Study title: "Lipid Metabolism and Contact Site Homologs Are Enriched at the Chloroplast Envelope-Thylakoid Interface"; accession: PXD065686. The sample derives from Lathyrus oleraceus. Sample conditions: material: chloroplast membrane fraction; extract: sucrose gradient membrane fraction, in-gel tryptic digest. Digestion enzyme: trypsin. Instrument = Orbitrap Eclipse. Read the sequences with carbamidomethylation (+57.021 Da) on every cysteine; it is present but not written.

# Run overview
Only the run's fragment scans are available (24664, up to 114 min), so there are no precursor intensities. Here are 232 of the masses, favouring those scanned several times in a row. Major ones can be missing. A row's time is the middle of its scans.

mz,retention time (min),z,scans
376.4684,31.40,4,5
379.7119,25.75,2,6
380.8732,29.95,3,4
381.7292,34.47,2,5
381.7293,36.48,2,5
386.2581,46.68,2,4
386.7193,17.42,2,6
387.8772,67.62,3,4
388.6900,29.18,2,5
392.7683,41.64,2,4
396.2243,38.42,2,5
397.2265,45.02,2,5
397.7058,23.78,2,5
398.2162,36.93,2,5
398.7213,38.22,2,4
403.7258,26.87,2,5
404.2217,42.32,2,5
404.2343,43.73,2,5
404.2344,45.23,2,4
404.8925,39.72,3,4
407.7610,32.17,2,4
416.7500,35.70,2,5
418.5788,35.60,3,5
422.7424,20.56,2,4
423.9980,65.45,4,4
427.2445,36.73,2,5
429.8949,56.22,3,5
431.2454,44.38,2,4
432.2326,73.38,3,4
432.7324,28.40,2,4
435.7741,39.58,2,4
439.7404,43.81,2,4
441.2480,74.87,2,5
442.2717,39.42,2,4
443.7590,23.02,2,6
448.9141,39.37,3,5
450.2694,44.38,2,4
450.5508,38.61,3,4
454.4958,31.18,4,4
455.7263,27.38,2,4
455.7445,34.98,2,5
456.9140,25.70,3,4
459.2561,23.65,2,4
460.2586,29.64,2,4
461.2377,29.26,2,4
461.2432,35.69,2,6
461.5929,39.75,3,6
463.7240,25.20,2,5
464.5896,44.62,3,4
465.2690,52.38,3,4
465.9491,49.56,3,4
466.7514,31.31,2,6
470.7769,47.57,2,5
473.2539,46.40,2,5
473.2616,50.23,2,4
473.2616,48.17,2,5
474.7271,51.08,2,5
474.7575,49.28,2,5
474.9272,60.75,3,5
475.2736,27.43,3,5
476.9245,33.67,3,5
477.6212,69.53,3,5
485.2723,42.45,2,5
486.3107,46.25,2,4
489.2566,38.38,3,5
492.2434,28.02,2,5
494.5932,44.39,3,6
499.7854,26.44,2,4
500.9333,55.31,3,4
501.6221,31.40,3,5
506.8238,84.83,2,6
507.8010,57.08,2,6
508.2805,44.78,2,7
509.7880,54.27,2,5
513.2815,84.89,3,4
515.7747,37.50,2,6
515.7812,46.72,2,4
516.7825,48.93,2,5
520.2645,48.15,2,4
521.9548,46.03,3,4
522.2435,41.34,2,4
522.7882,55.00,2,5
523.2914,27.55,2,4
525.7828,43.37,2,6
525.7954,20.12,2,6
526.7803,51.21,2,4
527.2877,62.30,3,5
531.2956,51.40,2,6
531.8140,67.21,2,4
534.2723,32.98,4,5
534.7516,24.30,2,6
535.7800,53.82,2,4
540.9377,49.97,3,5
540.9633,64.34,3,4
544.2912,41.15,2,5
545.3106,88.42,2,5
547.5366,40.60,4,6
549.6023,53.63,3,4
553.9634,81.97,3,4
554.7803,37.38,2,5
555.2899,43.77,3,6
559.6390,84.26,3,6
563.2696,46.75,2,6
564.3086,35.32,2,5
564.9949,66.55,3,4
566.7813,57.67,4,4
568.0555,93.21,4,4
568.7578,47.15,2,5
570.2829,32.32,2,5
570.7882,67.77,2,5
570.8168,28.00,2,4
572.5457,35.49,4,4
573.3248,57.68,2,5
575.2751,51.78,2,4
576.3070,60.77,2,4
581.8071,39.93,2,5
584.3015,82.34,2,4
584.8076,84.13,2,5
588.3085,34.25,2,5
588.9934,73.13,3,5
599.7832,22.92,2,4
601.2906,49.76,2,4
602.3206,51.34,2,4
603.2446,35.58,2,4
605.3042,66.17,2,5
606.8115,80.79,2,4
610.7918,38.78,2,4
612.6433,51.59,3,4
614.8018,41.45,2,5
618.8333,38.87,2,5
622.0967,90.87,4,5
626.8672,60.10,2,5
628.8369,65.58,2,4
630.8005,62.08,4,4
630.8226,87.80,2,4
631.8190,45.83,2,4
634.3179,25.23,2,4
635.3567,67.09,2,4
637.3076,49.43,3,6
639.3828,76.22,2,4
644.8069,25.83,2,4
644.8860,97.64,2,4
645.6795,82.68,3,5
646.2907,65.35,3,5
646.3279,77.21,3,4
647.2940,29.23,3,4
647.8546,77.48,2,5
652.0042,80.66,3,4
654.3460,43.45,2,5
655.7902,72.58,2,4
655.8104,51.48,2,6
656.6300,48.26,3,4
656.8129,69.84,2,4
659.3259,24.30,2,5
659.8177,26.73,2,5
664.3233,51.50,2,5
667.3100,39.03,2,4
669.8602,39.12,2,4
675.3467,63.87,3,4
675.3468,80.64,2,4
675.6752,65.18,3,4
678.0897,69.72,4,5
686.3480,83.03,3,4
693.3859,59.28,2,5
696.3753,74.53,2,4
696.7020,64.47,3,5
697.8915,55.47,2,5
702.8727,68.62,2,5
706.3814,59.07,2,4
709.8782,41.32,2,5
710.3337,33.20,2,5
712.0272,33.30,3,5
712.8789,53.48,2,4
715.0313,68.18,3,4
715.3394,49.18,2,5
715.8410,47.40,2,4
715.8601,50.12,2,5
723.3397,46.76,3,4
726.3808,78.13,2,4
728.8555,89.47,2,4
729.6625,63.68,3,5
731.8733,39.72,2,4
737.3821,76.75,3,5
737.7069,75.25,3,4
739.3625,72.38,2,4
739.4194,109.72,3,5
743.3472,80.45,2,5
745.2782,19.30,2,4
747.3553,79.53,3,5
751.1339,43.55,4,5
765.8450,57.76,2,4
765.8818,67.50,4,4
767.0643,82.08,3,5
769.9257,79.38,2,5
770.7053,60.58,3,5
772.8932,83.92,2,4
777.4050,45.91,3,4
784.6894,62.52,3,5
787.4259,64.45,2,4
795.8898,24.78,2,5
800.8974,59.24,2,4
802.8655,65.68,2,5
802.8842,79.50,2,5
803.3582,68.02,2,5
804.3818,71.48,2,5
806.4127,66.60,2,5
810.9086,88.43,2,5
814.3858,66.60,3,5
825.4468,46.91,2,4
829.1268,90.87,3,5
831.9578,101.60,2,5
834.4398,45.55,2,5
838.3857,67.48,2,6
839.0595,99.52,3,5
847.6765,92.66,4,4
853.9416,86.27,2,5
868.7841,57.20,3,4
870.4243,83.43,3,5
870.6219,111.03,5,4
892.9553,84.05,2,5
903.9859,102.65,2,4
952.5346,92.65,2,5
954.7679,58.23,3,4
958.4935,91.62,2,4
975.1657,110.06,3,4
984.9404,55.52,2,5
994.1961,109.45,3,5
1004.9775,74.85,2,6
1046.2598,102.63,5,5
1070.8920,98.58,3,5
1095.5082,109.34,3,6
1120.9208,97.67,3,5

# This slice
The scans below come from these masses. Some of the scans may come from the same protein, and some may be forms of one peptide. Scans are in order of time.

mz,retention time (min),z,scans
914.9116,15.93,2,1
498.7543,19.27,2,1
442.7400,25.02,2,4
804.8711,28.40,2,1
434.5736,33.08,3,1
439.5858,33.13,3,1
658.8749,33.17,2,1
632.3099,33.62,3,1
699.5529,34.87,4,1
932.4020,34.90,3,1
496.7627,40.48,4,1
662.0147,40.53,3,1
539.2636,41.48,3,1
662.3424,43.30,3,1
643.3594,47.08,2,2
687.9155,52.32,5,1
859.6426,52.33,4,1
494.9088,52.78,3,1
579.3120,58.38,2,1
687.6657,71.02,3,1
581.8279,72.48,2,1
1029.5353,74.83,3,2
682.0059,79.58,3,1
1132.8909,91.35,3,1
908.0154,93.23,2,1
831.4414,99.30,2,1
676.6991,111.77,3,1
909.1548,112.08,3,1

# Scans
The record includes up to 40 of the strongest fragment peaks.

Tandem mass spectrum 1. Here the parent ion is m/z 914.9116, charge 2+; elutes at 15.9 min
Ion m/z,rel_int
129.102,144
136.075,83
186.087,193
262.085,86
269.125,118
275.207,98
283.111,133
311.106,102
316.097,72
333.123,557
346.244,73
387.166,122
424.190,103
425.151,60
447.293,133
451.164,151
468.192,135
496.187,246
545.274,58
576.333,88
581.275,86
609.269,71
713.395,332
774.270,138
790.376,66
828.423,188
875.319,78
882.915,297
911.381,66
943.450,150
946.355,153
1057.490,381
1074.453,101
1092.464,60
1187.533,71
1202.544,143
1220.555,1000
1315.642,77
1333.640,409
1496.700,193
Explained peaks: 275.207 = y2 +KK, 346.244 = y3 +A, 447.293 = y4 +T, 576.333 = y5 +E, 713.395 = y6 +H, 828.423 = y7 +D, 943.450 = y8 +D, 1057.490 = y9 +N, 1220.555 = y10 +Y, 1333.640 = y11 +I, 1496.700 = y12 +Y, 186.087 = b2 +AN, 333.123 = b3 +M(ox), 496.187 = b4 +Y, 609.269 = b5 +I, 129.102 = y1-18, 1202.544 = y10-18, 1315.642 = y11-18, 269.125 = b3-64, 316.097 = b3-17, 545.274 = b5-64, 468.192 = a4, 581.275 = a5, 882.915 = p-64^2+, 262.085 = int. NM(ox), 283.111 = int. M(ox)Y-28, 311.106 = int. M(ox)Y, 424.190 = int. M(ox)YI, 425.151 = int. NM(ox)Y, 136.075 = imm(Y)
What it could be:
  ANM(ox)YIYNDDHETAKK, probability 0.99
Source protein: Chloroplast lumen common family protein (KIW84_031785, A0A9D5B0S9)

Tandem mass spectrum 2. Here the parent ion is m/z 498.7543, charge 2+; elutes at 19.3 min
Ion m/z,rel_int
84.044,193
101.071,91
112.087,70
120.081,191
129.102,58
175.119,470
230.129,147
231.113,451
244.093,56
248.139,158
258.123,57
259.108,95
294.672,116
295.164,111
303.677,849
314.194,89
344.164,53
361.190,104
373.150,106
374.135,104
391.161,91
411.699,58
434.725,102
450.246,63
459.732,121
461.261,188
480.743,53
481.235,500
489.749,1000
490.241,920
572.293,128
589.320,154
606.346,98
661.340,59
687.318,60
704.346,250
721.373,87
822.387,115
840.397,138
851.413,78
Explained peaks: 175.119 = y1 +R, 606.346 = y4 +QFR, 303.677 = y4^2+, 721.373 = y5 +D, 361.190 = y5^2+, 434.725 = y6^2+ +F, 391.161 = b3 +QFD, 822.387 = b6 +QFR, 411.699 = b6^2+, 314.194 = y2-17, 461.261 = y3-17, 589.320 = y4-17, 295.164 = y4-17^2+, 704.346 = y5-17, 851.413 = y6-17, 258.123 = b2-18, 259.108 = b2-17, 373.150 = b3-18, 374.135 = b3-17, 101.071 = a1, 248.139 = a2, 489.749 = p-18^2+, 490.241 = p-17^2+, 244.093 = int. DQ, 84.044 = imm(Q-17), 112.087 = imm(R-17), 120.081 = imm(F)
What it could be:
  QFDQFRR, probability 0.95
Source protein: Chloroplast lumen common family protein (KIW84_031785, A0A9D5B0S9)

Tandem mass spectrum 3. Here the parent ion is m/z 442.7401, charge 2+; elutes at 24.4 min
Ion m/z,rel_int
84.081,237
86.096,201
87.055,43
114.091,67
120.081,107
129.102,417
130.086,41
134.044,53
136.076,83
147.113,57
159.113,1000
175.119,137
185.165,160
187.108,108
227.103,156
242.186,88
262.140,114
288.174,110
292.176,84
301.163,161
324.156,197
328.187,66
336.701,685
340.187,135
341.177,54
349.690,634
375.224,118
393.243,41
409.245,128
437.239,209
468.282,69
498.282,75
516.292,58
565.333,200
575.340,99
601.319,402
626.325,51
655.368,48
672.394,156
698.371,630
Explained peaks: 134.044 = y1 +D, 262.140 = y2 +K, 375.224 = y3 +I, 601.319 = y5 +PE, 301.163 = y5^2+, 698.371 = y6 +P, 349.690 = y6^2+, 187.108 = b2 +SV, 341.177 = y6-17^2+, 159.113 = a2, 227.103 = int. PE, 242.186 = int. IK, 324.156 = int. PPE, 340.187 = int. PEI, 437.239 = int. PPEI, 468.282 = int. PEIK, 565.333 = int. PPEIK, 84.081 = imm(K-17), 86.096 = imm(L/I)
What it could be:
  SVPPEIKD, probability 0.99
Source protein: Sodium/metabolite cotransporter bass1 (KIW84_010044, A0A9D5B987)

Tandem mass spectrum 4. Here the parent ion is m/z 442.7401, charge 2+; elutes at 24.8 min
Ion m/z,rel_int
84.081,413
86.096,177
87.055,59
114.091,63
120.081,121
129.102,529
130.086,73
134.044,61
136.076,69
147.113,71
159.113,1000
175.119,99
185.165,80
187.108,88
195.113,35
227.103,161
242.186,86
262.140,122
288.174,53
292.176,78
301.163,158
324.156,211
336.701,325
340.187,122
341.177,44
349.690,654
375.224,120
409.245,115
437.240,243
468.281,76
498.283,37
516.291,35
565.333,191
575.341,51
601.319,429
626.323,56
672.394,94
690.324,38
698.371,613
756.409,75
The same precursor as scan 3 and at about the same time. The peaks in common include scan 3's b2, y1, y2, y3, y5, y5^2+, y6 and y6^2+.
Explained peaks: 134.044 = y1 +D, 262.140 = y2 +K, 375.224 = y3 +I, 601.319 = y5 +PE, 301.163 = y5^2+, 698.371 = y6 +P, 349.690 = y6^2+, 187.108 = b2 +SV, 341.177 = y6-17^2+, 159.113 = a2, 195.113 = int. PP, 227.103 = int. PE, 242.186 = int. IK, 324.156 = int. PPE, 340.187 = int. PEI, 437.240 = int. PPEI, 468.281 = int. PEIK, 565.333 = int. PPEIK, 84.081 = imm(K-17), 86.096 = imm(L/I)
What it could be:
  SVPPEIKD, probability 0.99
Source protein: Sodium/metabolite cotransporter bass1 (KIW84_010044, A0A9D5B987)

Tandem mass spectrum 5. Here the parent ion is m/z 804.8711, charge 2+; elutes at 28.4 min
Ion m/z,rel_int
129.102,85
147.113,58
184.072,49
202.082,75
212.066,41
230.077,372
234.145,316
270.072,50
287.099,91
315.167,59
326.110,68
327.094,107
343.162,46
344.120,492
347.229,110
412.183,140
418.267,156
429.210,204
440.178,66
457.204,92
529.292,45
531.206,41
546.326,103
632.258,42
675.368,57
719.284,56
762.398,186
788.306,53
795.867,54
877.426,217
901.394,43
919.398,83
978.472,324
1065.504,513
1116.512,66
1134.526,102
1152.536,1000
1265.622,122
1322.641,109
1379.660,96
Explained peaks: 147.113 = y1 +K, 234.145 = y2 +S, 347.229 = y3 +I, 418.267 = y4 +A, 546.326 = y5 +Q, 675.368 = y6 +E, 762.398 = y7 +S, 877.426 = y8 +D, 978.472 = y9 +T, 1065.504 = y10 +S, 1152.536 = y11 +S, 1265.622 = y12 +L, 1322.641 = y13 +G, 1379.660 = y14 +G, 230.077 = b2 +ND, 287.099 = b3 +G, 344.120 = b4 +G, 457.204 = b5 +L, 129.102 = y1-18, 529.292 = y5-17, 1134.526 = y11-18, 212.066 = b2-18, 270.072 = b3-17, 326.110 = b4-18, 327.094 = b4-17, 440.178 = b5-17, 202.082 = a2, 429.210 = a5, 795.867 = p-18^2+, 315.167 = int. GGLS, 343.162 = int. DGGL
What it could be:
  NDGGLSSTDSEQAISK, probability 0.99
Source protein: Uncharacterized protein (KIW84_061245, A0A9D4W3X8)

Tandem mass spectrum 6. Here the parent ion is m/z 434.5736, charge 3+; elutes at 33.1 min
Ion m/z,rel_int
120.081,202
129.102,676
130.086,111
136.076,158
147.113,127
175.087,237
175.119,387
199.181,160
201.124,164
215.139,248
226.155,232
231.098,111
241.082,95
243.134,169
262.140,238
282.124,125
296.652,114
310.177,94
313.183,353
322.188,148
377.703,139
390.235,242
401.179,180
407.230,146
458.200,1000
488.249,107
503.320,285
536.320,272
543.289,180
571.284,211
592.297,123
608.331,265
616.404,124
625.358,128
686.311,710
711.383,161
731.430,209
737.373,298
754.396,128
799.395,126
Explained peaks: 147.113 = y1 +K, 262.140 = y2 +D, 390.235 = y3 +K, 503.320 = y4 +L, 616.404 = y5 +L, 731.430 = y6 +D, 401.179 = b3 +RDE, 458.200 = b4 +G, 571.284 = b5 +I, 686.311 = b6 +D, 799.395 = b7 +L, 129.102 = y1-18, 130.086 = y1-17, 543.289 = a5
What it could be:
  RDEGIDLLKDK, probability 0.99
Source protein: Stromal 70 kDa heat shock-related protein, chloroplastic (HSP70, Q02028)

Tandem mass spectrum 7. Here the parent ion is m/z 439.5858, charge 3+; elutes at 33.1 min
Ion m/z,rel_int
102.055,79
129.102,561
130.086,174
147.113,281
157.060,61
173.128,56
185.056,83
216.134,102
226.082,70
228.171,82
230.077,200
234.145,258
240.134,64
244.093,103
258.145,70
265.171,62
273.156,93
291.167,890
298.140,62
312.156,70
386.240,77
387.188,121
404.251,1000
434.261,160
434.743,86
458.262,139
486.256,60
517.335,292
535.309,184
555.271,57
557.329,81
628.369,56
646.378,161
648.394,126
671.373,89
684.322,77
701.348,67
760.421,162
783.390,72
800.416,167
Explained peaks: 147.113 = y1 +K, 234.145 = y2 +S, 291.167 = y3 +G, 404.251 = y4 +I, 517.335 = y5 +I, 646.378 = y6 +E, 760.421 = y7 +N, 228.171 = b2 +VK, 458.262 = b4 +ET, 557.329 = b5 +V, 671.373 = b6 +N, 800.416 = b7 +E, 129.102 = y1-18, 130.086 = y1-17, 216.134 = y2-18, 273.156 = y3-18, 386.240 = y4-18, 628.369 = y6-18, 783.390 = b7-17, 226.082 = int. NE-18, 240.134 = int. KE-18, 244.093 = int. NE, 258.145 = int. KE, 102.055 = imm(E)
What it could be:
  VKETVNEIIGSK, probability 0.99
Source protein: Cyanobacterial aminoacyl-tRNA synthetase CAAD domain-containing protein (KIW84_045588, A0A9D4XJG1)

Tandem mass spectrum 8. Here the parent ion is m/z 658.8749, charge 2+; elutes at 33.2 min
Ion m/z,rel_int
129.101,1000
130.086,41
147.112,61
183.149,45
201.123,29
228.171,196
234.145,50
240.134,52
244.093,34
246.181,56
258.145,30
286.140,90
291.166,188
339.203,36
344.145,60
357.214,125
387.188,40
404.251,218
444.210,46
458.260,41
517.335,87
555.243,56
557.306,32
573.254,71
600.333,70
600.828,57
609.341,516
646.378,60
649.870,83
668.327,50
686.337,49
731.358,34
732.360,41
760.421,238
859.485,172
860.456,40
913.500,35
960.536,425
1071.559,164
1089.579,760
Same neutral mass as scan 7, in a different charge state and at about the same time. Recurring here: that scan's b4, y1, y2, y3, y4, y5, y6 and y7.
Explained peaks: 147.112 = y1 +K, 234.145 = y2 +S, 291.166 = y3 +G, 404.251 = y4 +I, 517.335 = y5 +I, 646.378 = y6 +E, 760.421 = y7 +N, 859.485 = y8 +V, 960.536 = y9 +T, 1089.579 = y10 +E, 609.341 = y11^2+ +K, 228.171 = b2 +VK, 357.214 = b3 +E, 458.260 = b4 +T, 913.500 = b8, 129.101 = y1-18, 130.086 = y1-17, 1071.559 = y10-18, 600.333 = y11-18^2+, 600.828 = y11-17^2+, 339.203 = b3-18, 649.870 = p-18^2+, 201.123 = int. TV, 240.134 = int. KE-18, 244.093 = int. NE, 258.145 = int. KE, 444.210 = int. ETVN
What it could be:
  VKETVNEIIGSK, probability 0.99
Source protein: Cyanobacterial aminoacyl-tRNA synthetase CAAD domain-containing protein (KIW84_045588, A0A9D4XJG1)

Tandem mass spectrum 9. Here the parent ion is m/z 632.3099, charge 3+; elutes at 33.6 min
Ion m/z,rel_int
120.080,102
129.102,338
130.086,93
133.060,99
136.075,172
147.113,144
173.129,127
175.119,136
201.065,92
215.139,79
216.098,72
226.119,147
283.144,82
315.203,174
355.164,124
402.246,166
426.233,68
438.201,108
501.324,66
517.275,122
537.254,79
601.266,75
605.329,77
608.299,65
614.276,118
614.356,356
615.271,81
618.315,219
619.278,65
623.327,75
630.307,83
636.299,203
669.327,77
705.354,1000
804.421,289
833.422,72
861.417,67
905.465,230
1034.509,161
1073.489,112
Explained peaks: 175.119 = y1 +R, 402.246 = y3 +IN, 517.275 = y4 +D, 618.315 = y5 +T, 705.354 = y6 +S, 804.421 = y7 +V, 905.465 = y8 +T, 1034.509 = y9 +E, 630.307 = y11^2+ +PQ, 636.299 = b5, 861.417 = b7 +PQ, 619.278 = b5-17, 1073.489 = b9-18, 537.254 = b9-18^2+, 226.119 = int. PQ, 355.164 = int. PQE, 136.075 = imm(Y)
What it could be:
  TKNEYPQETVSTDINR, probability 0.98
Source protein: Low-temperature-induced 65 kDa protein (KIW84_065385, A0A9D5A9P2)

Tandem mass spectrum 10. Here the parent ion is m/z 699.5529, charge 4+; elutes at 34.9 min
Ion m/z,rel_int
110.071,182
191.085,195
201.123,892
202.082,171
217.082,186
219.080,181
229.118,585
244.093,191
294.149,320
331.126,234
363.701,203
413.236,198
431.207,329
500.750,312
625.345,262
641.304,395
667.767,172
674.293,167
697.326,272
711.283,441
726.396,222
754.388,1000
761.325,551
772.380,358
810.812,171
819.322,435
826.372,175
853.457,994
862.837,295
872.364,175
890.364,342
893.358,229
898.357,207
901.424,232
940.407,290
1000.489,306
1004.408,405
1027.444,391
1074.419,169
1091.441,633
Explained peaks: 294.149 = y2 +M(ox)K, 431.207 = y3 +H, 674.293 = y5 +NE, 761.325 = y6 +S, 890.364 = y7 +E, 1004.408 = y8 +N, 1091.441 = y9 +S, 667.767 = y11^2+ +NE, 711.283 = y12^2+ +S, 819.322 = y14^2+ +SE, 862.837 = y15^2+ +S, 898.357 = y16^2+ +A, 229.118 = b2 +VE, 641.304 = b6, 754.388 = b7 +L, 853.457 = b8 +V, 1000.489 = b9 +M(ox), 500.750 = b9^2+, 697.326 = y6-64, 826.372 = y7-64, 872.364 = y7-18, 940.407 = y8-64, 1027.444 = y9-64, 1074.419 = y9-17, 810.812 = y14-17^2+, 201.123 = a2, 726.396 = a7, 191.085 = int. M(ox)A-28, 202.082 = int. SN, 217.082 = int. SE, 219.080 = int. M(ox)A, 244.093 = int. NE, 331.126 = int. ESN, 110.071 = imm(H)
What it could be:
  VEAFHGLVM(ox)ASSESNESNESNEHM(ox)K, probability 0.99
Source protein: Chloroplast lumen common family protein (KIW84_031785, A0A9D5B0S9)

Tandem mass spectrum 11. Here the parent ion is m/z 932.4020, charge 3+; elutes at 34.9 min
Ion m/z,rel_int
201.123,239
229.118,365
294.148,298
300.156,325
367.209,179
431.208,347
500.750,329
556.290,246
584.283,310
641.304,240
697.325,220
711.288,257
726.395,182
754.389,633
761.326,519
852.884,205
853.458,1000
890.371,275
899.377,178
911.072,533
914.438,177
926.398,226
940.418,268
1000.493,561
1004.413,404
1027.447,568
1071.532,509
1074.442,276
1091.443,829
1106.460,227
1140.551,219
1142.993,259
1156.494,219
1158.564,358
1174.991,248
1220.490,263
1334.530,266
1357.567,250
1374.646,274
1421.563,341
The same neutral mass as scan 10, at another charge and at about the same time. The peaks in common include scan 10's b9^2+, y2, y3, y6, y7, y8, y9 and y12^2+.
Explained peaks: 294.148 = y2 +M(ox)K, 431.208 = y3 +H, 761.326 = y6 +SNE, 890.371 = y7 +E, 1004.413 = y8 +N, 1091.443 = y9 +S, 1220.490 = y10 +E, 1334.530 = y11 +N, 1421.563 = y12 +S, 711.288 = y12^2+, 1106.460 = y20^2+, 1174.991 = y21^2+ +H, 899.377 = y24^3+ +EAF, 229.118 = b2 +VE, 300.156 = b3 +A, 584.283 = b5 +FH, 641.304 = b6 +G, 754.389 = b7 +L, 853.458 = b8 +V, 1000.493 = b9 +M(ox), 500.750 = b9^2+, 1071.532 = b10 +A, 1158.564 = b11 +S, 1374.646 = b13 +SE, 852.884 = b16^2+ +SNE, 367.209 = y3-64, 697.325 = y6-64, 940.418 = y8-64, 1027.447 = y9-64, 1156.494 = y10-64, 1357.567 = y12-64, 1142.993 = y21-64^2+, 1140.551 = b11-18, 201.123 = a2, 556.290 = a5, 726.395 = a7, 911.072 = p-64^3+, 926.398 = p-18^3+
What it could be:
  VEAFHGLVM(ox)ASSESNESNESNEHM(ox)K, probability 0.99
Source protein: Chloroplast lumen common family protein (KIW84_031785, A0A9D5B0S9)

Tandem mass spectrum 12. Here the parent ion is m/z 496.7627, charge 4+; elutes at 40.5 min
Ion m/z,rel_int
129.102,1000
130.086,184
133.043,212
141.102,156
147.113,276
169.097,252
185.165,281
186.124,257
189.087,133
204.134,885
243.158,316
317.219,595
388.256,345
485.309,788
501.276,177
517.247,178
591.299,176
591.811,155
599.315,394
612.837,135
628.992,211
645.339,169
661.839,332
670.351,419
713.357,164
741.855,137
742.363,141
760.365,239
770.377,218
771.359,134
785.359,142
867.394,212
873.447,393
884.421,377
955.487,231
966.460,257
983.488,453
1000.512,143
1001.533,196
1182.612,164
Explained peaks: 147.113 = y1 +K, 204.134 = y2 +G, 317.219 = y3 +I, 388.256 = y4 +A, 485.309 = y5 +P, 243.158 = y5^2+, 645.339 = y6 +C, 760.365 = y7 +D, 873.447 = y8 +L, 501.276 = y9^2+ +K, 591.299 = y16^3+, 628.992 = y17^3+ +I, 599.315 = b5, 713.357 = b6 +N, 770.377 = b7 +G, 884.421 = b8 +N, 983.488 = b9 +V, 612.837 = b11^2+ +KL, 670.351 = b12^2+ +D, 129.102 = y1-18, 130.086 = y1-17, 186.124 = y2-18, 867.394 = b8-17, 966.460 = b9-17, 661.839 = b12-17^2+, 741.855 = b13-17^2+, 185.165 = a2, 141.102 = int. PA-28, 169.097 = int. PA, 517.247 = int. KLDC, 133.043 = imm(C(cam)), 742.363 = b13-17^2+ iso1
What it could be:
  VIRDDNGNVKLDCPAIGK, probability 0.99
Source protein: Stromal 70 kDa heat shock-related protein, chloroplastic (HSP70, Q02028)

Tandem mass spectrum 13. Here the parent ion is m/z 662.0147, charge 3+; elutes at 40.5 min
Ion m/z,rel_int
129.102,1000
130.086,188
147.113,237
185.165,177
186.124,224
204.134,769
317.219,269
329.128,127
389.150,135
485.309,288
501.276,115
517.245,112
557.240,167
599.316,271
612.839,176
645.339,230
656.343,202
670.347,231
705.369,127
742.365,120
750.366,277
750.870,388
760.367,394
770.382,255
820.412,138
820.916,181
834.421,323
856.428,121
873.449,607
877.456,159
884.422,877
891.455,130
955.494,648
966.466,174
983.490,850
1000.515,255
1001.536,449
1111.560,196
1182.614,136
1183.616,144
The same neutral mass as scan 12, at another charge and at about the same time. Shared peaks include that scan's y1, y2, y3, y5, y6, y7, y8 and y9^2+.
Explained peaks: 147.113 = y1 +K, 204.134 = y2 +G, 317.219 = y3 +I, 485.309 = y5 +PA, 645.339 = y6 +C, 760.367 = y7 +D, 873.449 = y8 +L, 1001.536 = y9 +K, 501.276 = y9^2+, 750.870 = y14^2+, 599.316 = b5, 770.382 = b7 +NG, 884.422 = b8 +N, 983.490 = b9 +V, 612.839 = b11^2+ +KL, 670.347 = b12^2+ +D, 750.366 = b13^2+ +C, 129.102 = y1-18, 130.086 = y1-17, 186.124 = y2-18, 856.428 = y8-17, 966.466 = b9-17, 185.165 = a2, 955.494 = a9, 656.343 = p-17^3+, 329.128 = int. CPA, 389.150 = int. LDC, 517.245 = int. KLDC
What it could be:
  VIRDDNGNVKLDCPAIGK, probability 0.99
Source protein: Stromal 70 kDa heat shock-related protein, chloroplastic (HSP70, Q02028)

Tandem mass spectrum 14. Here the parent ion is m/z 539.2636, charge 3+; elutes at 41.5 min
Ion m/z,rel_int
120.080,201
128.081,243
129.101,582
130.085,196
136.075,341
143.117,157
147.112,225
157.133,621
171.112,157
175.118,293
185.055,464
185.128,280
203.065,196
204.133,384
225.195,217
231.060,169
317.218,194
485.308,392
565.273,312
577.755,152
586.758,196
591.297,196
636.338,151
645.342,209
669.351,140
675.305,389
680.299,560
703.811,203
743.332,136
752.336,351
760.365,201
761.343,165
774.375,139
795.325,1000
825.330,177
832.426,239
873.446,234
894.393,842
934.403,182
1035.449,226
Compared with scan 12, the neutral mass is about 368.25 Da lighter. Recurring here: that scan's y1, y2, y3, y5, y6, y7 and y8. Shifted by that mass: that scan's b5 to 231.060 (b2 here).
Explained peaks: 147.112 = y1 +K, 204.133 = y2 +G, 317.218 = y3 +I, 485.308 = y5 +PA, 645.342 = y6 +C, 760.365 = y7 +D, 873.446 = y8 +L, 636.338 = y12^2+, 231.060 = b2 +DD, 743.332 = b7, 129.101 = y1-18, 130.085 = y1-17, 203.065 = a2
What it could be:
  DDNGNVKLDCPAIGK, probability 0.99
Source protein: Stromal 70 kDa heat shock-related protein, chloroplastic (HSP70, Q02028)
Likely interfering peptide: LPSFHTCVGANEER, charge 3, m/z 539.59; its peaks: 175.118 = y1, 675.305 = y6, 774.375 = y7, 934.403 = y8, 1035.449 = y9

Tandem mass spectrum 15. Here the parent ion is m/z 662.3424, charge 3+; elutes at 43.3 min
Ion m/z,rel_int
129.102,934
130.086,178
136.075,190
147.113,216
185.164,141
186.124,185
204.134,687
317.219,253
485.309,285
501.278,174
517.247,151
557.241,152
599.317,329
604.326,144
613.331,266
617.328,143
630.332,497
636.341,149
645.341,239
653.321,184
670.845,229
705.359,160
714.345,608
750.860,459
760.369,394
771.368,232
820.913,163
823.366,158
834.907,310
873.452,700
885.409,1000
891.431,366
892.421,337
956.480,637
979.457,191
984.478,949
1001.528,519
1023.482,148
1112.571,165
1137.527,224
Against scan 13, the neutral mass is about 0.98 Da heavier. Shared peaks include that scan's y1, y2, y3, y5, y6, y7, y8 and y9^2+. Shifted by that mass, divided by the ion's charge: scan 13's b7 to 771.368, b8 to 885.409, b9 to 984.478, b11^2+ to 613.331, b12^2+ to 670.845.
Explained peaks: 147.113 = y1 +K, 204.134 = y2 +G, 317.219 = y3 +I, 485.309 = y5 +PA, 645.341 = y6 +C, 760.369 = y7 +D, 873.452 = y8 +L, 501.278 = y9^2+ +K, 636.341 = y12^2+ +GNV, 599.317 = b5, 714.345 = b6 +N(deam), 771.368 = b7 +G, 885.409 = b8 +N, 984.478 = b9 +V, 1112.571 = b10 +K, 613.331 = b11^2+ +L, 670.845 = b12^2+ +D, 750.860 = b13^2+ +C, 834.907 = b15^2+ +PA, 129.102 = y1-18, 130.086 = y1-17, 186.124 = y2-18, 604.326 = b11-18^2+, 185.164 = a2, 956.480 = a9, 517.247 = int. KLDC
What it could be:
  VIRDDN(deam)GNVKLDCPAIGK, probability 0.99
Source protein: Stromal 70 kDa heat shock-related protein, chloroplastic (HSP70, Q02028)

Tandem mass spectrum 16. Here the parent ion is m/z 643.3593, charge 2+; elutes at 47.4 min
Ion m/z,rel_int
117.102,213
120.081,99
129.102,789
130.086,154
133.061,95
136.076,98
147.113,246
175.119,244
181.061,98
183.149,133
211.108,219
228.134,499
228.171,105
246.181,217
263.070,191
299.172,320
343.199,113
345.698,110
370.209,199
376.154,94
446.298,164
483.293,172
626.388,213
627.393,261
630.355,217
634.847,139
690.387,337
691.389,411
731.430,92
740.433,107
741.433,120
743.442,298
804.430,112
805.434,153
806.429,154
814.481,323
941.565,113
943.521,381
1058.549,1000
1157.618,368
Explained peaks: 175.119 = y1 +R, 630.355 = y5, 743.442 = y6 +I, 814.481 = y7 +A, 943.521 = y8 +E, 1058.549 = y9 +D, 1157.618 = y10 +V, 228.171 = b2 +KV, 343.199 = b3 +D, 634.847 = p-17^2+
What it could be:
  KVDEAINIIDR, probability 0.99
Source protein: Chloroplast lumen common family protein (KIW84_031785, A0A9D5B0S9)
Likely interfering peptide: VQAAIM(ox)DCSQNPM(ox)SIVK, charge 3, m/z 641.97; its peaks: 147.113 = y1, 228.134 = b2, 246.181 = y2, 299.172 = b3, 370.209 = b4, 446.298 = y4, 483.293 = b5, 690.387 = y6, 804.430 = y7

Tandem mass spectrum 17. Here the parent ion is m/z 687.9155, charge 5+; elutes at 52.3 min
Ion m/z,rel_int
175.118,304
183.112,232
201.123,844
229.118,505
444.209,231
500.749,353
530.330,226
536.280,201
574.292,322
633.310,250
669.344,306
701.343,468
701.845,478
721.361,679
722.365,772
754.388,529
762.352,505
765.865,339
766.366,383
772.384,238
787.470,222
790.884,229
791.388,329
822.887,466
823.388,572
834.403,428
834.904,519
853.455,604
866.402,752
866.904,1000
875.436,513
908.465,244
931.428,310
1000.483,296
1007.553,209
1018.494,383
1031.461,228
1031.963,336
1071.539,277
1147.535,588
Compared with scan 11, the neutral mass is about 640.36 Da heavier. Shared peaks include scan 11's b2, b7, b8, b9, b9^2+ and b10. Moved by the same mass, divided by the ion's charge: that scan's y12^2+ to 1031.461 (y17^2+ here).
Explained peaks: 175.118 = y1 +R, 530.330 = y4 +LLE, 787.470 = y6 +KE, 536.280 = y8^2+ +HM(ox), 701.343 = y11^2+ +SNE, 765.865 = y12^2+ +E, 822.887 = y13^2+ +N, 866.402 = y14^2+ +S, 1031.461 = y17^2+ +SNE, 229.118 = b2 +VE, 754.388 = b7, 853.455 = b8 +V, 1000.483 = b9 +M(ox), 500.749 = b9^2+, 1071.539 = b10 +A, 669.344 = y11-64^2+, 790.884 = y13-64^2+, 834.403 = y14-64^2+, 201.123 = a2, 701.845 = y11^2+ iso1, 766.366 = y12^2+ iso1, 791.388 = y13-64^2+ iso1, 823.388 = y13^2+ iso1, 834.904 = y14-64^2+ iso1, 866.904 = y14^2+ iso1, 1031.963 = y17^2+ iso1
What it could be:
  VEAFHGLVM(ox)ASSESNESNESNEHM(ox)KELLER, probability 0.90
Source protein: Chloroplast lumen common family protein (KIW84_031785, A0A9D5B0S9)

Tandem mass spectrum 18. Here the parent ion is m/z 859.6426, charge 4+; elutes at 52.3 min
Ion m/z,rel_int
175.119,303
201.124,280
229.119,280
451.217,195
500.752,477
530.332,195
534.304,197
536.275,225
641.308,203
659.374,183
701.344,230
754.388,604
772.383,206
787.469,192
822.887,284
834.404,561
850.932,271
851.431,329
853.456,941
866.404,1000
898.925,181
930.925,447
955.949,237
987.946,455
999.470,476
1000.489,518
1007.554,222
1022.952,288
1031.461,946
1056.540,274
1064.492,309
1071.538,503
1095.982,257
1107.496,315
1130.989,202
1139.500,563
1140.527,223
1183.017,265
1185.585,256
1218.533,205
The same neutral mass as scan 17, at another charge and at about the same time. The peaks in common include scan 17's b10, y1, y4, y6, y11^2+, y13^2+, y14^2+ and y17^2+.
Explained peaks: 175.119 = y1 +R, 530.332 = y4 +LLE, 659.374 = y5 +E, 787.469 = y6 +K, 701.344 = y11^2+, 822.887 = y13^2+ +NE, 866.404 = y14^2+ +S, 930.925 = y15^2+ +E, 987.946 = y16^2+ +N, 1031.461 = y17^2+ +S, 1095.982 = y18^2+ +E, 1139.500 = y19^2+ +S, 1218.533 = y21^2+ +AS, 229.119 = b2 +VE, 641.308 = b6, 754.388 = b7 +L, 853.456 = b8 +V, 1000.489 = b9 +M(ox), 500.752 = b9^2+, 1071.538 = b10 +A, 536.275 = b10^2+, 834.404 = y14-64^2+, 898.925 = y15-64^2+, 955.949 = y16-64^2+, 999.470 = y17-64^2+, 1022.952 = y17-17^2+, 1107.496 = y19-64^2+, 1130.989 = y19-17^2+, 201.124 = a2
What it could be:
  VEAFHGLVM(ox)ASSESNESNESNEHM(ox)KELLER, probability 0.99
Source protein: Chloroplast lumen common family protein (KIW84_031785, A0A9D5B0S9)

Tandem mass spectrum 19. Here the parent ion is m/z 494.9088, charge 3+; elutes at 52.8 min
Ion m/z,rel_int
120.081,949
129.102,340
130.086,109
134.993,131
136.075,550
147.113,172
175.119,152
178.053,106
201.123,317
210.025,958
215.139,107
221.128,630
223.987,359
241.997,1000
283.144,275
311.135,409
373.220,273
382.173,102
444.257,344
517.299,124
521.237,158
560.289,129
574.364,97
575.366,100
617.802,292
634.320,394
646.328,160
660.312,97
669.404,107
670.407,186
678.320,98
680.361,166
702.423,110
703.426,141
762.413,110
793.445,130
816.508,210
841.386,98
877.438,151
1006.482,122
Explained peaks: 147.113 = y1 +K, 634.320 = y5, 762.413 = y6 +K, 877.438 = y7 +D, 1006.482 = y8 +E, 560.289 = y9^2+ +L, 617.802 = y10^2+ +D, 129.102 = y1-18, 130.086 = y1-17, 221.128 = a2, 120.081 = imm(F)
What it could be:
  TFDLEDKPDQFK, probability 0.99
Source protein: Low-temperature-induced 65 kDa protein (KIW84_065385, A0A9D5A9P2)

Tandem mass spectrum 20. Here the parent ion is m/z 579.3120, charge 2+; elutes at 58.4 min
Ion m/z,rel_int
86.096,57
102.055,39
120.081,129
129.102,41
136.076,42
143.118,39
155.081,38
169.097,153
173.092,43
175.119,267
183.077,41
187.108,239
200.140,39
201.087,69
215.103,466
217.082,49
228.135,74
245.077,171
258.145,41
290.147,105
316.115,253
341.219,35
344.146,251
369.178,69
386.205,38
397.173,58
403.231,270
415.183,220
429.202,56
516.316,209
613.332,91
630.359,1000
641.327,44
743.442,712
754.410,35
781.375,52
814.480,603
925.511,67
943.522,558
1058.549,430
Against scan 16, the neutral mass is about 128.09 Da lighter. The peaks in common include that scan's y1, y5, y6, y7, y8 and y9. Shifted by that mass: scan 16's b3 to 215.103 (b2 here).
Explained peaks: 175.119 = y1 +R, 290.147 = y2 +D, 403.231 = y3 +I, 516.316 = y4 +I, 630.359 = y5 +N, 743.442 = y6 +I, 814.480 = y7 +A, 943.522 = y8 +E, 1058.549 = y9 +D, 215.103 = b2 +VD, 344.146 = b3 +E, 415.183 = b4 +A, 386.205 = y3-17, 613.332 = y5-17, 925.511 = y8-18, 397.173 = b4-18, 187.108 = a2, 173.092 = int. EA-28, 183.077 = int. EA-18, 200.140 = int. IN-28, 201.087 = int. EA, 217.082 = int. DE-28, 228.135 = int. IN, 245.077 = int. DE, 316.115 = int. DEA, 341.219 = int. INI, 429.202 = int. DEAI, 86.096 = imm(L/I), 102.055 = imm(E)
What it could be:
  VDEAINIIDR, probability 0.99
Source protein: Chloroplast lumen common family protein (KIW84_031785, A0A9D5B0S9)

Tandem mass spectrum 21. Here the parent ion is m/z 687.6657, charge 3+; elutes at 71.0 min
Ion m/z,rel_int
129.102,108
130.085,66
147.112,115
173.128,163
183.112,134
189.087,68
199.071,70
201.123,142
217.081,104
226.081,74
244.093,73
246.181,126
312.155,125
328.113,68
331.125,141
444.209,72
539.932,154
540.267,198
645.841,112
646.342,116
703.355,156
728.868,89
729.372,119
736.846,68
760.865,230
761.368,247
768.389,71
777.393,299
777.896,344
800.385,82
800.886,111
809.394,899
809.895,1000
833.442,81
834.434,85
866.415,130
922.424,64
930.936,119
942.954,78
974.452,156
Explained peaks: 147.112 = y1 +K, 246.181 = y2 +V, 645.841 = y11^2+, 703.355 = y12^2+ +D, 760.865 = y13^2+ +N(deam), 809.394 = y14^2+ +P, 866.415 = y15^2+ +N, 930.936 = y16^2+ +E, 974.452 = y17^2+ +S, 201.123 = b2 +LS, 444.209 = b4 +EN, 129.102 = y1-18, 130.085 = y1-17, 728.868 = y13-64^2+, 777.393 = y14-64^2+, 800.385 = y14-18^2+, 800.886 = y14-17^2+, 922.424 = y16-17^2+, 183.112 = b2-18, 312.155 = b3-18, 761.368 = b14-18^2+, 173.128 = a2, 189.087 = int. SE-28, 199.071 = int. SE-18, 217.081 = int. SE, 226.081 = int. EN-18, 244.093 = int. EN, 328.113 = int. PN(deam)D, 331.125 = int. SEN, 646.342 = y11^2+ iso1, 729.372 = y13-64^2+ iso1, 777.896 = y14-64^2+ iso1, 809.895 = y14^2+ iso1
What it could be:
  LSENPN(deam)DAEALRDLM(ox)EVK, probability 0.98
Source protein: Chloroplast lumen common family protein (KIW84_031785, A0A9D5B0S9)

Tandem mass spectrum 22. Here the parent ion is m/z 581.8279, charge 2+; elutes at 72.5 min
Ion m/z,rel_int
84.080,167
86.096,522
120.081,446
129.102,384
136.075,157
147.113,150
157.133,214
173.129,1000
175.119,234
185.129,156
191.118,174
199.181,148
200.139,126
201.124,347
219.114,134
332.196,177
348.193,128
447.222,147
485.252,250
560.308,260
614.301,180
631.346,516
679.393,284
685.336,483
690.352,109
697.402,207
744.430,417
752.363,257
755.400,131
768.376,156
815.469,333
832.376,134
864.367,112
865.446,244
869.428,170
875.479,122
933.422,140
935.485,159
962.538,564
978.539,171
Explained peaks: 147.113 = y1 +K, 332.196 = y3 +NA, 447.222 = y4 +D, 560.308 = y5 +L, 631.346 = y6 +A, 744.430 = y7 +L, 815.469 = y8 +A, 962.538 = y9 +F, 201.124 = b2 +TV, 348.193 = b3 +F, 129.102 = y1-18, 200.139 = y2-18, 173.129 = a2, 157.133 = int. AL-28, 185.129 = int. AL, 191.118 = int. FA-28, 219.114 = int. FA, 84.080 = imm(K-17), 86.096 = imm(L/I), 120.081 = imm(F)
What it could be:
  TVFALALDNAK, probability 0.99
Source protein: Chlorophyllase (KIW84_010900, A0A9D4YM58)

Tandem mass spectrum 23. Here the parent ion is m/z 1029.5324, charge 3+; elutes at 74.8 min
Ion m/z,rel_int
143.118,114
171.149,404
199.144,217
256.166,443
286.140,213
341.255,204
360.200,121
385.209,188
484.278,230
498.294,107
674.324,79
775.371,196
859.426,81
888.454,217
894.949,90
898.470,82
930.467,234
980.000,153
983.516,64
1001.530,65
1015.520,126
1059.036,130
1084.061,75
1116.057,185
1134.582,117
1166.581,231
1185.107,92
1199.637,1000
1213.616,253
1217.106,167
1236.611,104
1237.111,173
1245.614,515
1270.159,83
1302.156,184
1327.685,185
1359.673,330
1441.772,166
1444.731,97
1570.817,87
Explained peaks: 360.200 = y3 +GQR, 674.324 = y6 +NAE, 775.371 = y7 +T, 888.454 = y8 +I, 1001.530 = y9 +I, 1199.637 = y11 +PT, 1441.772 = y14 +GGK, 1570.817 = y15 +E, 859.426 = y16^2+ +M(ox), 894.949 = y17^2+ +A, 930.467 = y18^2+ +A, 980.000 = y19^2+ +V, 1015.520 = y20^2+ +A, 1059.036 = y21^2+ +S, 1116.057 = y22^2+ +N, 1166.581 = y23^2+ +T, 1217.106 = y24^2+ +T, 1245.614 = y25^2+ +G, 1302.156 = y26^2+ +L, 1359.673 = y27^2+ +D, 1444.731 = y29^2+ +GI, 199.144 = b2 +VV, 256.166 = b3 +G, 484.278 = b5 +ID, 898.470 = y18-64^2+, 983.516 = y20-64^2+, 1084.061 = y22-64^2+, 1134.582 = y23-64^2+, 1185.107 = y24-64^2+, 1213.616 = y25-64^2+, 1236.611 = y25-18^2+, 1237.111 = y25-17^2+, 1270.159 = y26-64^2+, 171.149 = a2, 286.140 = int. GID, 385.209 = int. VGID
What it could be:
  VVGIDLGTTNSAVAAM(ox)EGGKPTIITNAEGQR, probability 0.99
Source protein: Stromal 70 kDa heat shock-related protein, chloroplastic (HSP70, Q02028)

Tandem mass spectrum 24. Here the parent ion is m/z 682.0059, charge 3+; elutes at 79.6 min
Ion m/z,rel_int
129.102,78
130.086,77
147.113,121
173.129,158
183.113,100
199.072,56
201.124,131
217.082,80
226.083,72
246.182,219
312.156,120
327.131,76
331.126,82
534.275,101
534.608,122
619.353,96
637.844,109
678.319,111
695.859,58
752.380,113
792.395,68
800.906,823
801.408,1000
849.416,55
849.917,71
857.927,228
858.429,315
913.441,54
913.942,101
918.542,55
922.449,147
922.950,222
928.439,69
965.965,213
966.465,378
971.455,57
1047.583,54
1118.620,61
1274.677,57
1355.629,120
Against scan 21, this peptide measures about 16.98 Da lighter. The peaks in common include that scan's b2, y1 and y2. Shifted by that mass, divided by the ion's charge: that scan's y13^2+ to 752.380, y14^2+ to 800.906, y15^2+ to 857.927, y16^2+ to 922.449, y17^2+ to 965.965.
Explained peaks: 147.113 = y1 +K, 246.182 = y2 +V, 619.353 = y5 +LME, 1274.677 = y11, 637.844 = y11^2+, 752.380 = y13^2+ +ND, 800.906 = y14^2+ +P, 857.927 = y15^2+ +N, 922.449 = y16^2+ +E, 965.965 = y17^2+ +S, 201.124 = b2 +LS, 129.102 = y1-18, 130.086 = y1-17, 792.395 = y14-17^2+, 849.416 = y15-17^2+, 913.441 = y16-18^2+, 913.942 = y16-17^2+, 183.113 = b2-18, 312.156 = b3-18, 173.129 = a2, 199.072 = int. SE-18, 217.082 = int. SE, 327.131 = int. PND, 331.126 = int. SEN, 801.408 = y14^2+ iso1, 849.917 = y15-17^2+ iso1, 858.429 = y15^2+ iso1, 922.950 = y16^2+ iso1, 966.465 = y17^2+ iso1
What it could be:
  LSENPNDAEALRDLMEVK, probability 0.99
Source protein: Chloroplast lumen common family protein (KIW84_031785, A0A9D5B0S9)

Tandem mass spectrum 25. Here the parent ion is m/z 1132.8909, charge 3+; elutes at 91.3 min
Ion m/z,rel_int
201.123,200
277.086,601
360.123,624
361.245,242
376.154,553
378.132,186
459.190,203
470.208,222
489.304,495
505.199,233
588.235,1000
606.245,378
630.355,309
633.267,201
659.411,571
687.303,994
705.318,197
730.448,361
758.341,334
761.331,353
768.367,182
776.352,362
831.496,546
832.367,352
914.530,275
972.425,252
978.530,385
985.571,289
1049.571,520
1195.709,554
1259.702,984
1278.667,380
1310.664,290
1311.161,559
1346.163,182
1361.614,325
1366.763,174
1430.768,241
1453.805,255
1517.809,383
Explained peaks: no ion series assigned
What it could be: not identified

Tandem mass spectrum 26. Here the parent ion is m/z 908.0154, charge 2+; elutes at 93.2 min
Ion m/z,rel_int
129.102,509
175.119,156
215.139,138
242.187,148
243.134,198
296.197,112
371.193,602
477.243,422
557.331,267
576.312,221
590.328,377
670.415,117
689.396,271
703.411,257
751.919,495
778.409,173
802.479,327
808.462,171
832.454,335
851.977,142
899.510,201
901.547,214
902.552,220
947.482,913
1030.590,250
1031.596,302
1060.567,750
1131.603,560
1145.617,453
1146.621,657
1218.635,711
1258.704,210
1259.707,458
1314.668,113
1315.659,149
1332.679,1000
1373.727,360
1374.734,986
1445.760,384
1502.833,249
Explained peaks: 175.119 = y1 +R, 477.243 = y5, 576.312 = y6 +V, 689.396 = y7 +L, 802.479 = y8 +I, 901.547 = y9 +V, 1030.590 = y10 +E, 1145.617 = y11 +D, 1258.704 = y12 +I, 1373.727 = y13 +D, 557.331 = b5, 670.415 = b6 +I, 296.197 = b3-18, 899.510 = p-17^2+, 902.552 = y9 iso1, 1031.596 = y10 iso1
What it could be:
  LSIKDIDEVILVGGSTR, probability 0.99
Source protein: Stromal 70 kDa heat shock-related protein, chloroplastic (HSP70, Q02028)
Likely interfering peptide: IEQLNSAIDEISSQLR, charge 2, m/z 908.48; its peaks: 243.134 = b2, 371.193 = b3, 590.328 = y5, 703.411 = y6, 832.454 = y7, 947.482 = y8, 1060.567 = y9, 1131.603 = y10, 1218.635 = y11, 1332.679 = y12, 1445.760 = y13

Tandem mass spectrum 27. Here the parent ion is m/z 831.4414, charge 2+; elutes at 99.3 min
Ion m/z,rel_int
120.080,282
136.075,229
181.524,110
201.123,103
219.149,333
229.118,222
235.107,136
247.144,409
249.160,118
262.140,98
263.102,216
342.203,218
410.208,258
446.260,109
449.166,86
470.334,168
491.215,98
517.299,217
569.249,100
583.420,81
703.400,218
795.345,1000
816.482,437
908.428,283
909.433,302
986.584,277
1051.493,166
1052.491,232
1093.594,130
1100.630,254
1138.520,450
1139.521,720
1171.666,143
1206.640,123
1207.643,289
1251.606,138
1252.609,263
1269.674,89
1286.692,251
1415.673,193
Explained peaks: 262.140 = y2 +DK, 446.260 = y4 +AI, 517.299 = y5 +A, 703.400 = y7 +SV, 816.482 = y8 +L, 986.584 = y10 +GI, 1100.630 = y11 +N, 1171.666 = y12 +A, 1286.692 = y13 +D, 263.102 = b2 +FD, 491.215 = b4 +ID, 1269.674 = y13-17, 235.107 = a2, 120.080 = imm(F)
What it could be:
  FDIDANGILSVAAIDK, probability 0.99
Source protein: Stromal 70 kDa heat shock-related protein, chloroplastic (HSP70, Q02028)

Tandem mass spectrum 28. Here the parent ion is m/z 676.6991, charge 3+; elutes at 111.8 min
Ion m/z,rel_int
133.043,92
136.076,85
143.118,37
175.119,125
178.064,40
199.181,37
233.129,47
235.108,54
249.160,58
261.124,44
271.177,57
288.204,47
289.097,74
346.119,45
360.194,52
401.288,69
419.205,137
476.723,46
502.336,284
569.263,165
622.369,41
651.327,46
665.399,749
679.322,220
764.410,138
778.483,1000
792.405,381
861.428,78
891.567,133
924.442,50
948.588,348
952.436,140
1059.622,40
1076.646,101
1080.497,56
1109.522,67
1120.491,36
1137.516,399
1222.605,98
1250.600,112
Explained peaks: 175.119 = y1 +R, 288.204 = y2 +L, 401.288 = y3 +L, 502.336 = y4 +T, 665.399 = y5 +Y, 778.483 = y6 +I, 891.567 = y7 +I, 948.588 = y8 +G, 1076.646 = y9 +Q, 419.205 = b3 +DFR, 679.322 = b5 +PY, 792.405 = b6 +L, 952.436 = b7 +C, 476.723 = b7^2+, 1080.497 = b8 +Q, 1137.516 = b9 +G, 569.263 = b9^2+, 1250.600 = b10 +I, 271.177 = y2-17, 1059.622 = y9-17, 1120.491 = b9-17, 235.108 = a2, 651.327 = a5, 764.410 = a6, 924.442 = a7, 1109.522 = a9, 1222.605 = a10, 233.129 = int. PY-28, 261.124 = int. PY, 289.097 = int. CQ, 346.119 = int. CQG, 133.043 = imm(C(cam)), 136.076 = imm(Y)
What it could be:
  DFRPYLCQGIIYTLLR, probability 0.99
Source protein: Chloroplast lumen common family protein (KIW84_031785, A0A9D5B0S9)

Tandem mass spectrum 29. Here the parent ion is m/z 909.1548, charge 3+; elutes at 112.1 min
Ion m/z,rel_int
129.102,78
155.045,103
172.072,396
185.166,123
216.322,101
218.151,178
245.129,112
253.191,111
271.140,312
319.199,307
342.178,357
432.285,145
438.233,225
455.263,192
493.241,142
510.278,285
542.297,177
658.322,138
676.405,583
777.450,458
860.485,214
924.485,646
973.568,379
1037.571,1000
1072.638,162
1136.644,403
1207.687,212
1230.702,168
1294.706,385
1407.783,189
Explained peaks: 218.151 = y2 +AK, 319.199 = y3 +T, 432.285 = y4 +L, 676.405 = y6 +PF, 777.450 = y7 +T, 924.485 = y8 +M(ox), 1037.571 = y9 +I, 1136.644 = y10 +V, 1207.687 = y11 +A, 1294.706 = y12 +S, 1407.783 = y13 +L, 172.072 = b2 +GN, 271.140 = b3 +V, 342.178 = b4 +A, 455.263 = b5 +L, 542.297 = b6 +S, 129.102 = y1-18, 973.568 = y9-64, 510.278 = y9-18^2+, 1072.638 = y10-64, 860.485 = y17-18^2+, 155.045 = b2-17, 438.233 = b5-17, 245.129 = int. PF
What it could be:
  GNVALSVVM(ox)TAASTLSAVIM(ox)TPFLTAK, probability 0.99
Source protein: Sodium/metabolite cotransporter bass1 (KIW84_010044, A0A9D5B987)

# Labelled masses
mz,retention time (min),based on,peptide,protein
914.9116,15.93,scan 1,ANM(ox)YIYNDDHETAKK,Chloroplast lumen common family protein (A0A9D5B0S9)
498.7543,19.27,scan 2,QFDQFRR,Chloroplast lumen common family protein (A0A9D5B0S9)
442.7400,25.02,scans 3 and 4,SVPPEIKD,Sodium/metabolite cotransporter bass1 (A0A9D5B987)
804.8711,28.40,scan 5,NDGGLSSTDSEQAISK,Uncharacterized protein (A0A9D4W3X8)
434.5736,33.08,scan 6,RDEGIDLLKDK,HSP70
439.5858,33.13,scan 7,VKETVNEIIGSK,Cyanobacterial aminoacyl-tRNA synthetase CAAD domain-containing protein (A0A9D4XJG1)
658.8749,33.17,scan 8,VKETVNEIIGSK,Cyanobacterial aminoacyl-tRNA synthetase CAAD domain-containing protein (A0A9D4XJG1)
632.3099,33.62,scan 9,TKNEYPQETVSTDINR,Low-temperature-induced 65 kDa protein (A0A9D5A9P2)
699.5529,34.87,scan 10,VEAFHGLVM(ox)ASSESNESNESNEHM(ox)K,Chloroplast lumen common family protein (A0A9D5B0S9)
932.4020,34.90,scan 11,VEAFHGLVM(ox)ASSESNESNESNEHM(ox)K,Chloroplast lumen common family protein (A0A9D5B0S9)
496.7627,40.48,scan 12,VIRDDNGNVKLDCPAIGK,HSP70
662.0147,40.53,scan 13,VIRDDNGNVKLDCPAIGK,HSP70
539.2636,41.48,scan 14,DDNGNVKLDCPAIGK,HSP70
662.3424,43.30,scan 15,VIRDDN(deam)GNVKLDCPAIGK,HSP70
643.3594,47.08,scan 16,KVDEAINIIDR,Chloroplast lumen common family protein (A0A9D5B0S9)
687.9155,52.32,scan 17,VEAFHGLVM(ox)ASSESNESNESNEHM(ox)KELLER,Chloroplast lumen common family protein (A0A9D5B0S9)
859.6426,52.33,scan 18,VEAFHGLVM(ox)ASSESNESNESNEHM(ox)KELLER,Chloroplast lumen common family protein (A0A9D5B0S9)
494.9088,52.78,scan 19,TFDLEDKPDQFK,Low-temperature-induced 65 kDa protein (A0A9D5A9P2)
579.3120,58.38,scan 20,VDEAINIIDR,Chloroplast lumen common family protein (A0A9D5B0S9)
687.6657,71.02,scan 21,LSENPN(deam)DAEALRDLM(ox)EVK,Chloroplast lumen common family protein (A0A9D5B0S9)
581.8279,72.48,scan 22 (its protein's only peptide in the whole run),TVFALALDNAK,Chlorophyllase (A0A9D4YM58) (rests on one peptide)
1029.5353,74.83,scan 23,VVGIDLGTTNSAVAAM(ox)EGGKPTIITNAEGQR,HSP70
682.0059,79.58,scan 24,LSENPNDAEALRDLMEVK,Chloroplast lumen common family protein (A0A9D5B0S9)
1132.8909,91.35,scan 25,unassigned,-
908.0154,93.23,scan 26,LSIKDIDEVILVGGSTR,HSP70
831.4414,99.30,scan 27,FDIDANGILSVAAIDK,HSP70
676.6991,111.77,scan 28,DFRPYLCQGIIYTLLR,Chloroplast lumen common family protein (A0A9D5B0S9)
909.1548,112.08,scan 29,GNVALSVVM(ox)TAASTLSAVIM(ox)TPFLTAK,Sodium/metabolite cotransporter bass1 (A0A9D5B987)

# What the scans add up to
- Scans 1, 2, 10, 11, 16, 17, 18, 20, 21, 24 and 28: 8 peptides of Chloroplast lumen common family protein (KIW84_031785, A0A9D5B0S9). These scans cover residues 138-155, 160-170, 186-200, 213-242, 293-308 and 316-322 of its 357 residues.
- Scans 3, 4 and 29: 2 peptides of Sodium/metabolite cotransporter bass1 (KIW84_010044, A0A9D5B987). These scans cover residues 208-234 and 392-399 of its 399 residues.
- Scans 6, 12, 13, 14, 15, 23, 26 and 27: 6 peptides of Stromal 70 kDa heat shock-related protein, chloroplastic (HSP70, Q02028). These scans cover residues 70-100, 157-174, 307-317, 390-406 and 537-552 of its 706 residues.
- Scans 9 and 19: 2 peptides of Low-temperature-induced 65 kDa protein (KIW84_065385, A0A9D5A9P2). These scans cover residues 172-183 and 490-505 of its 822 residues.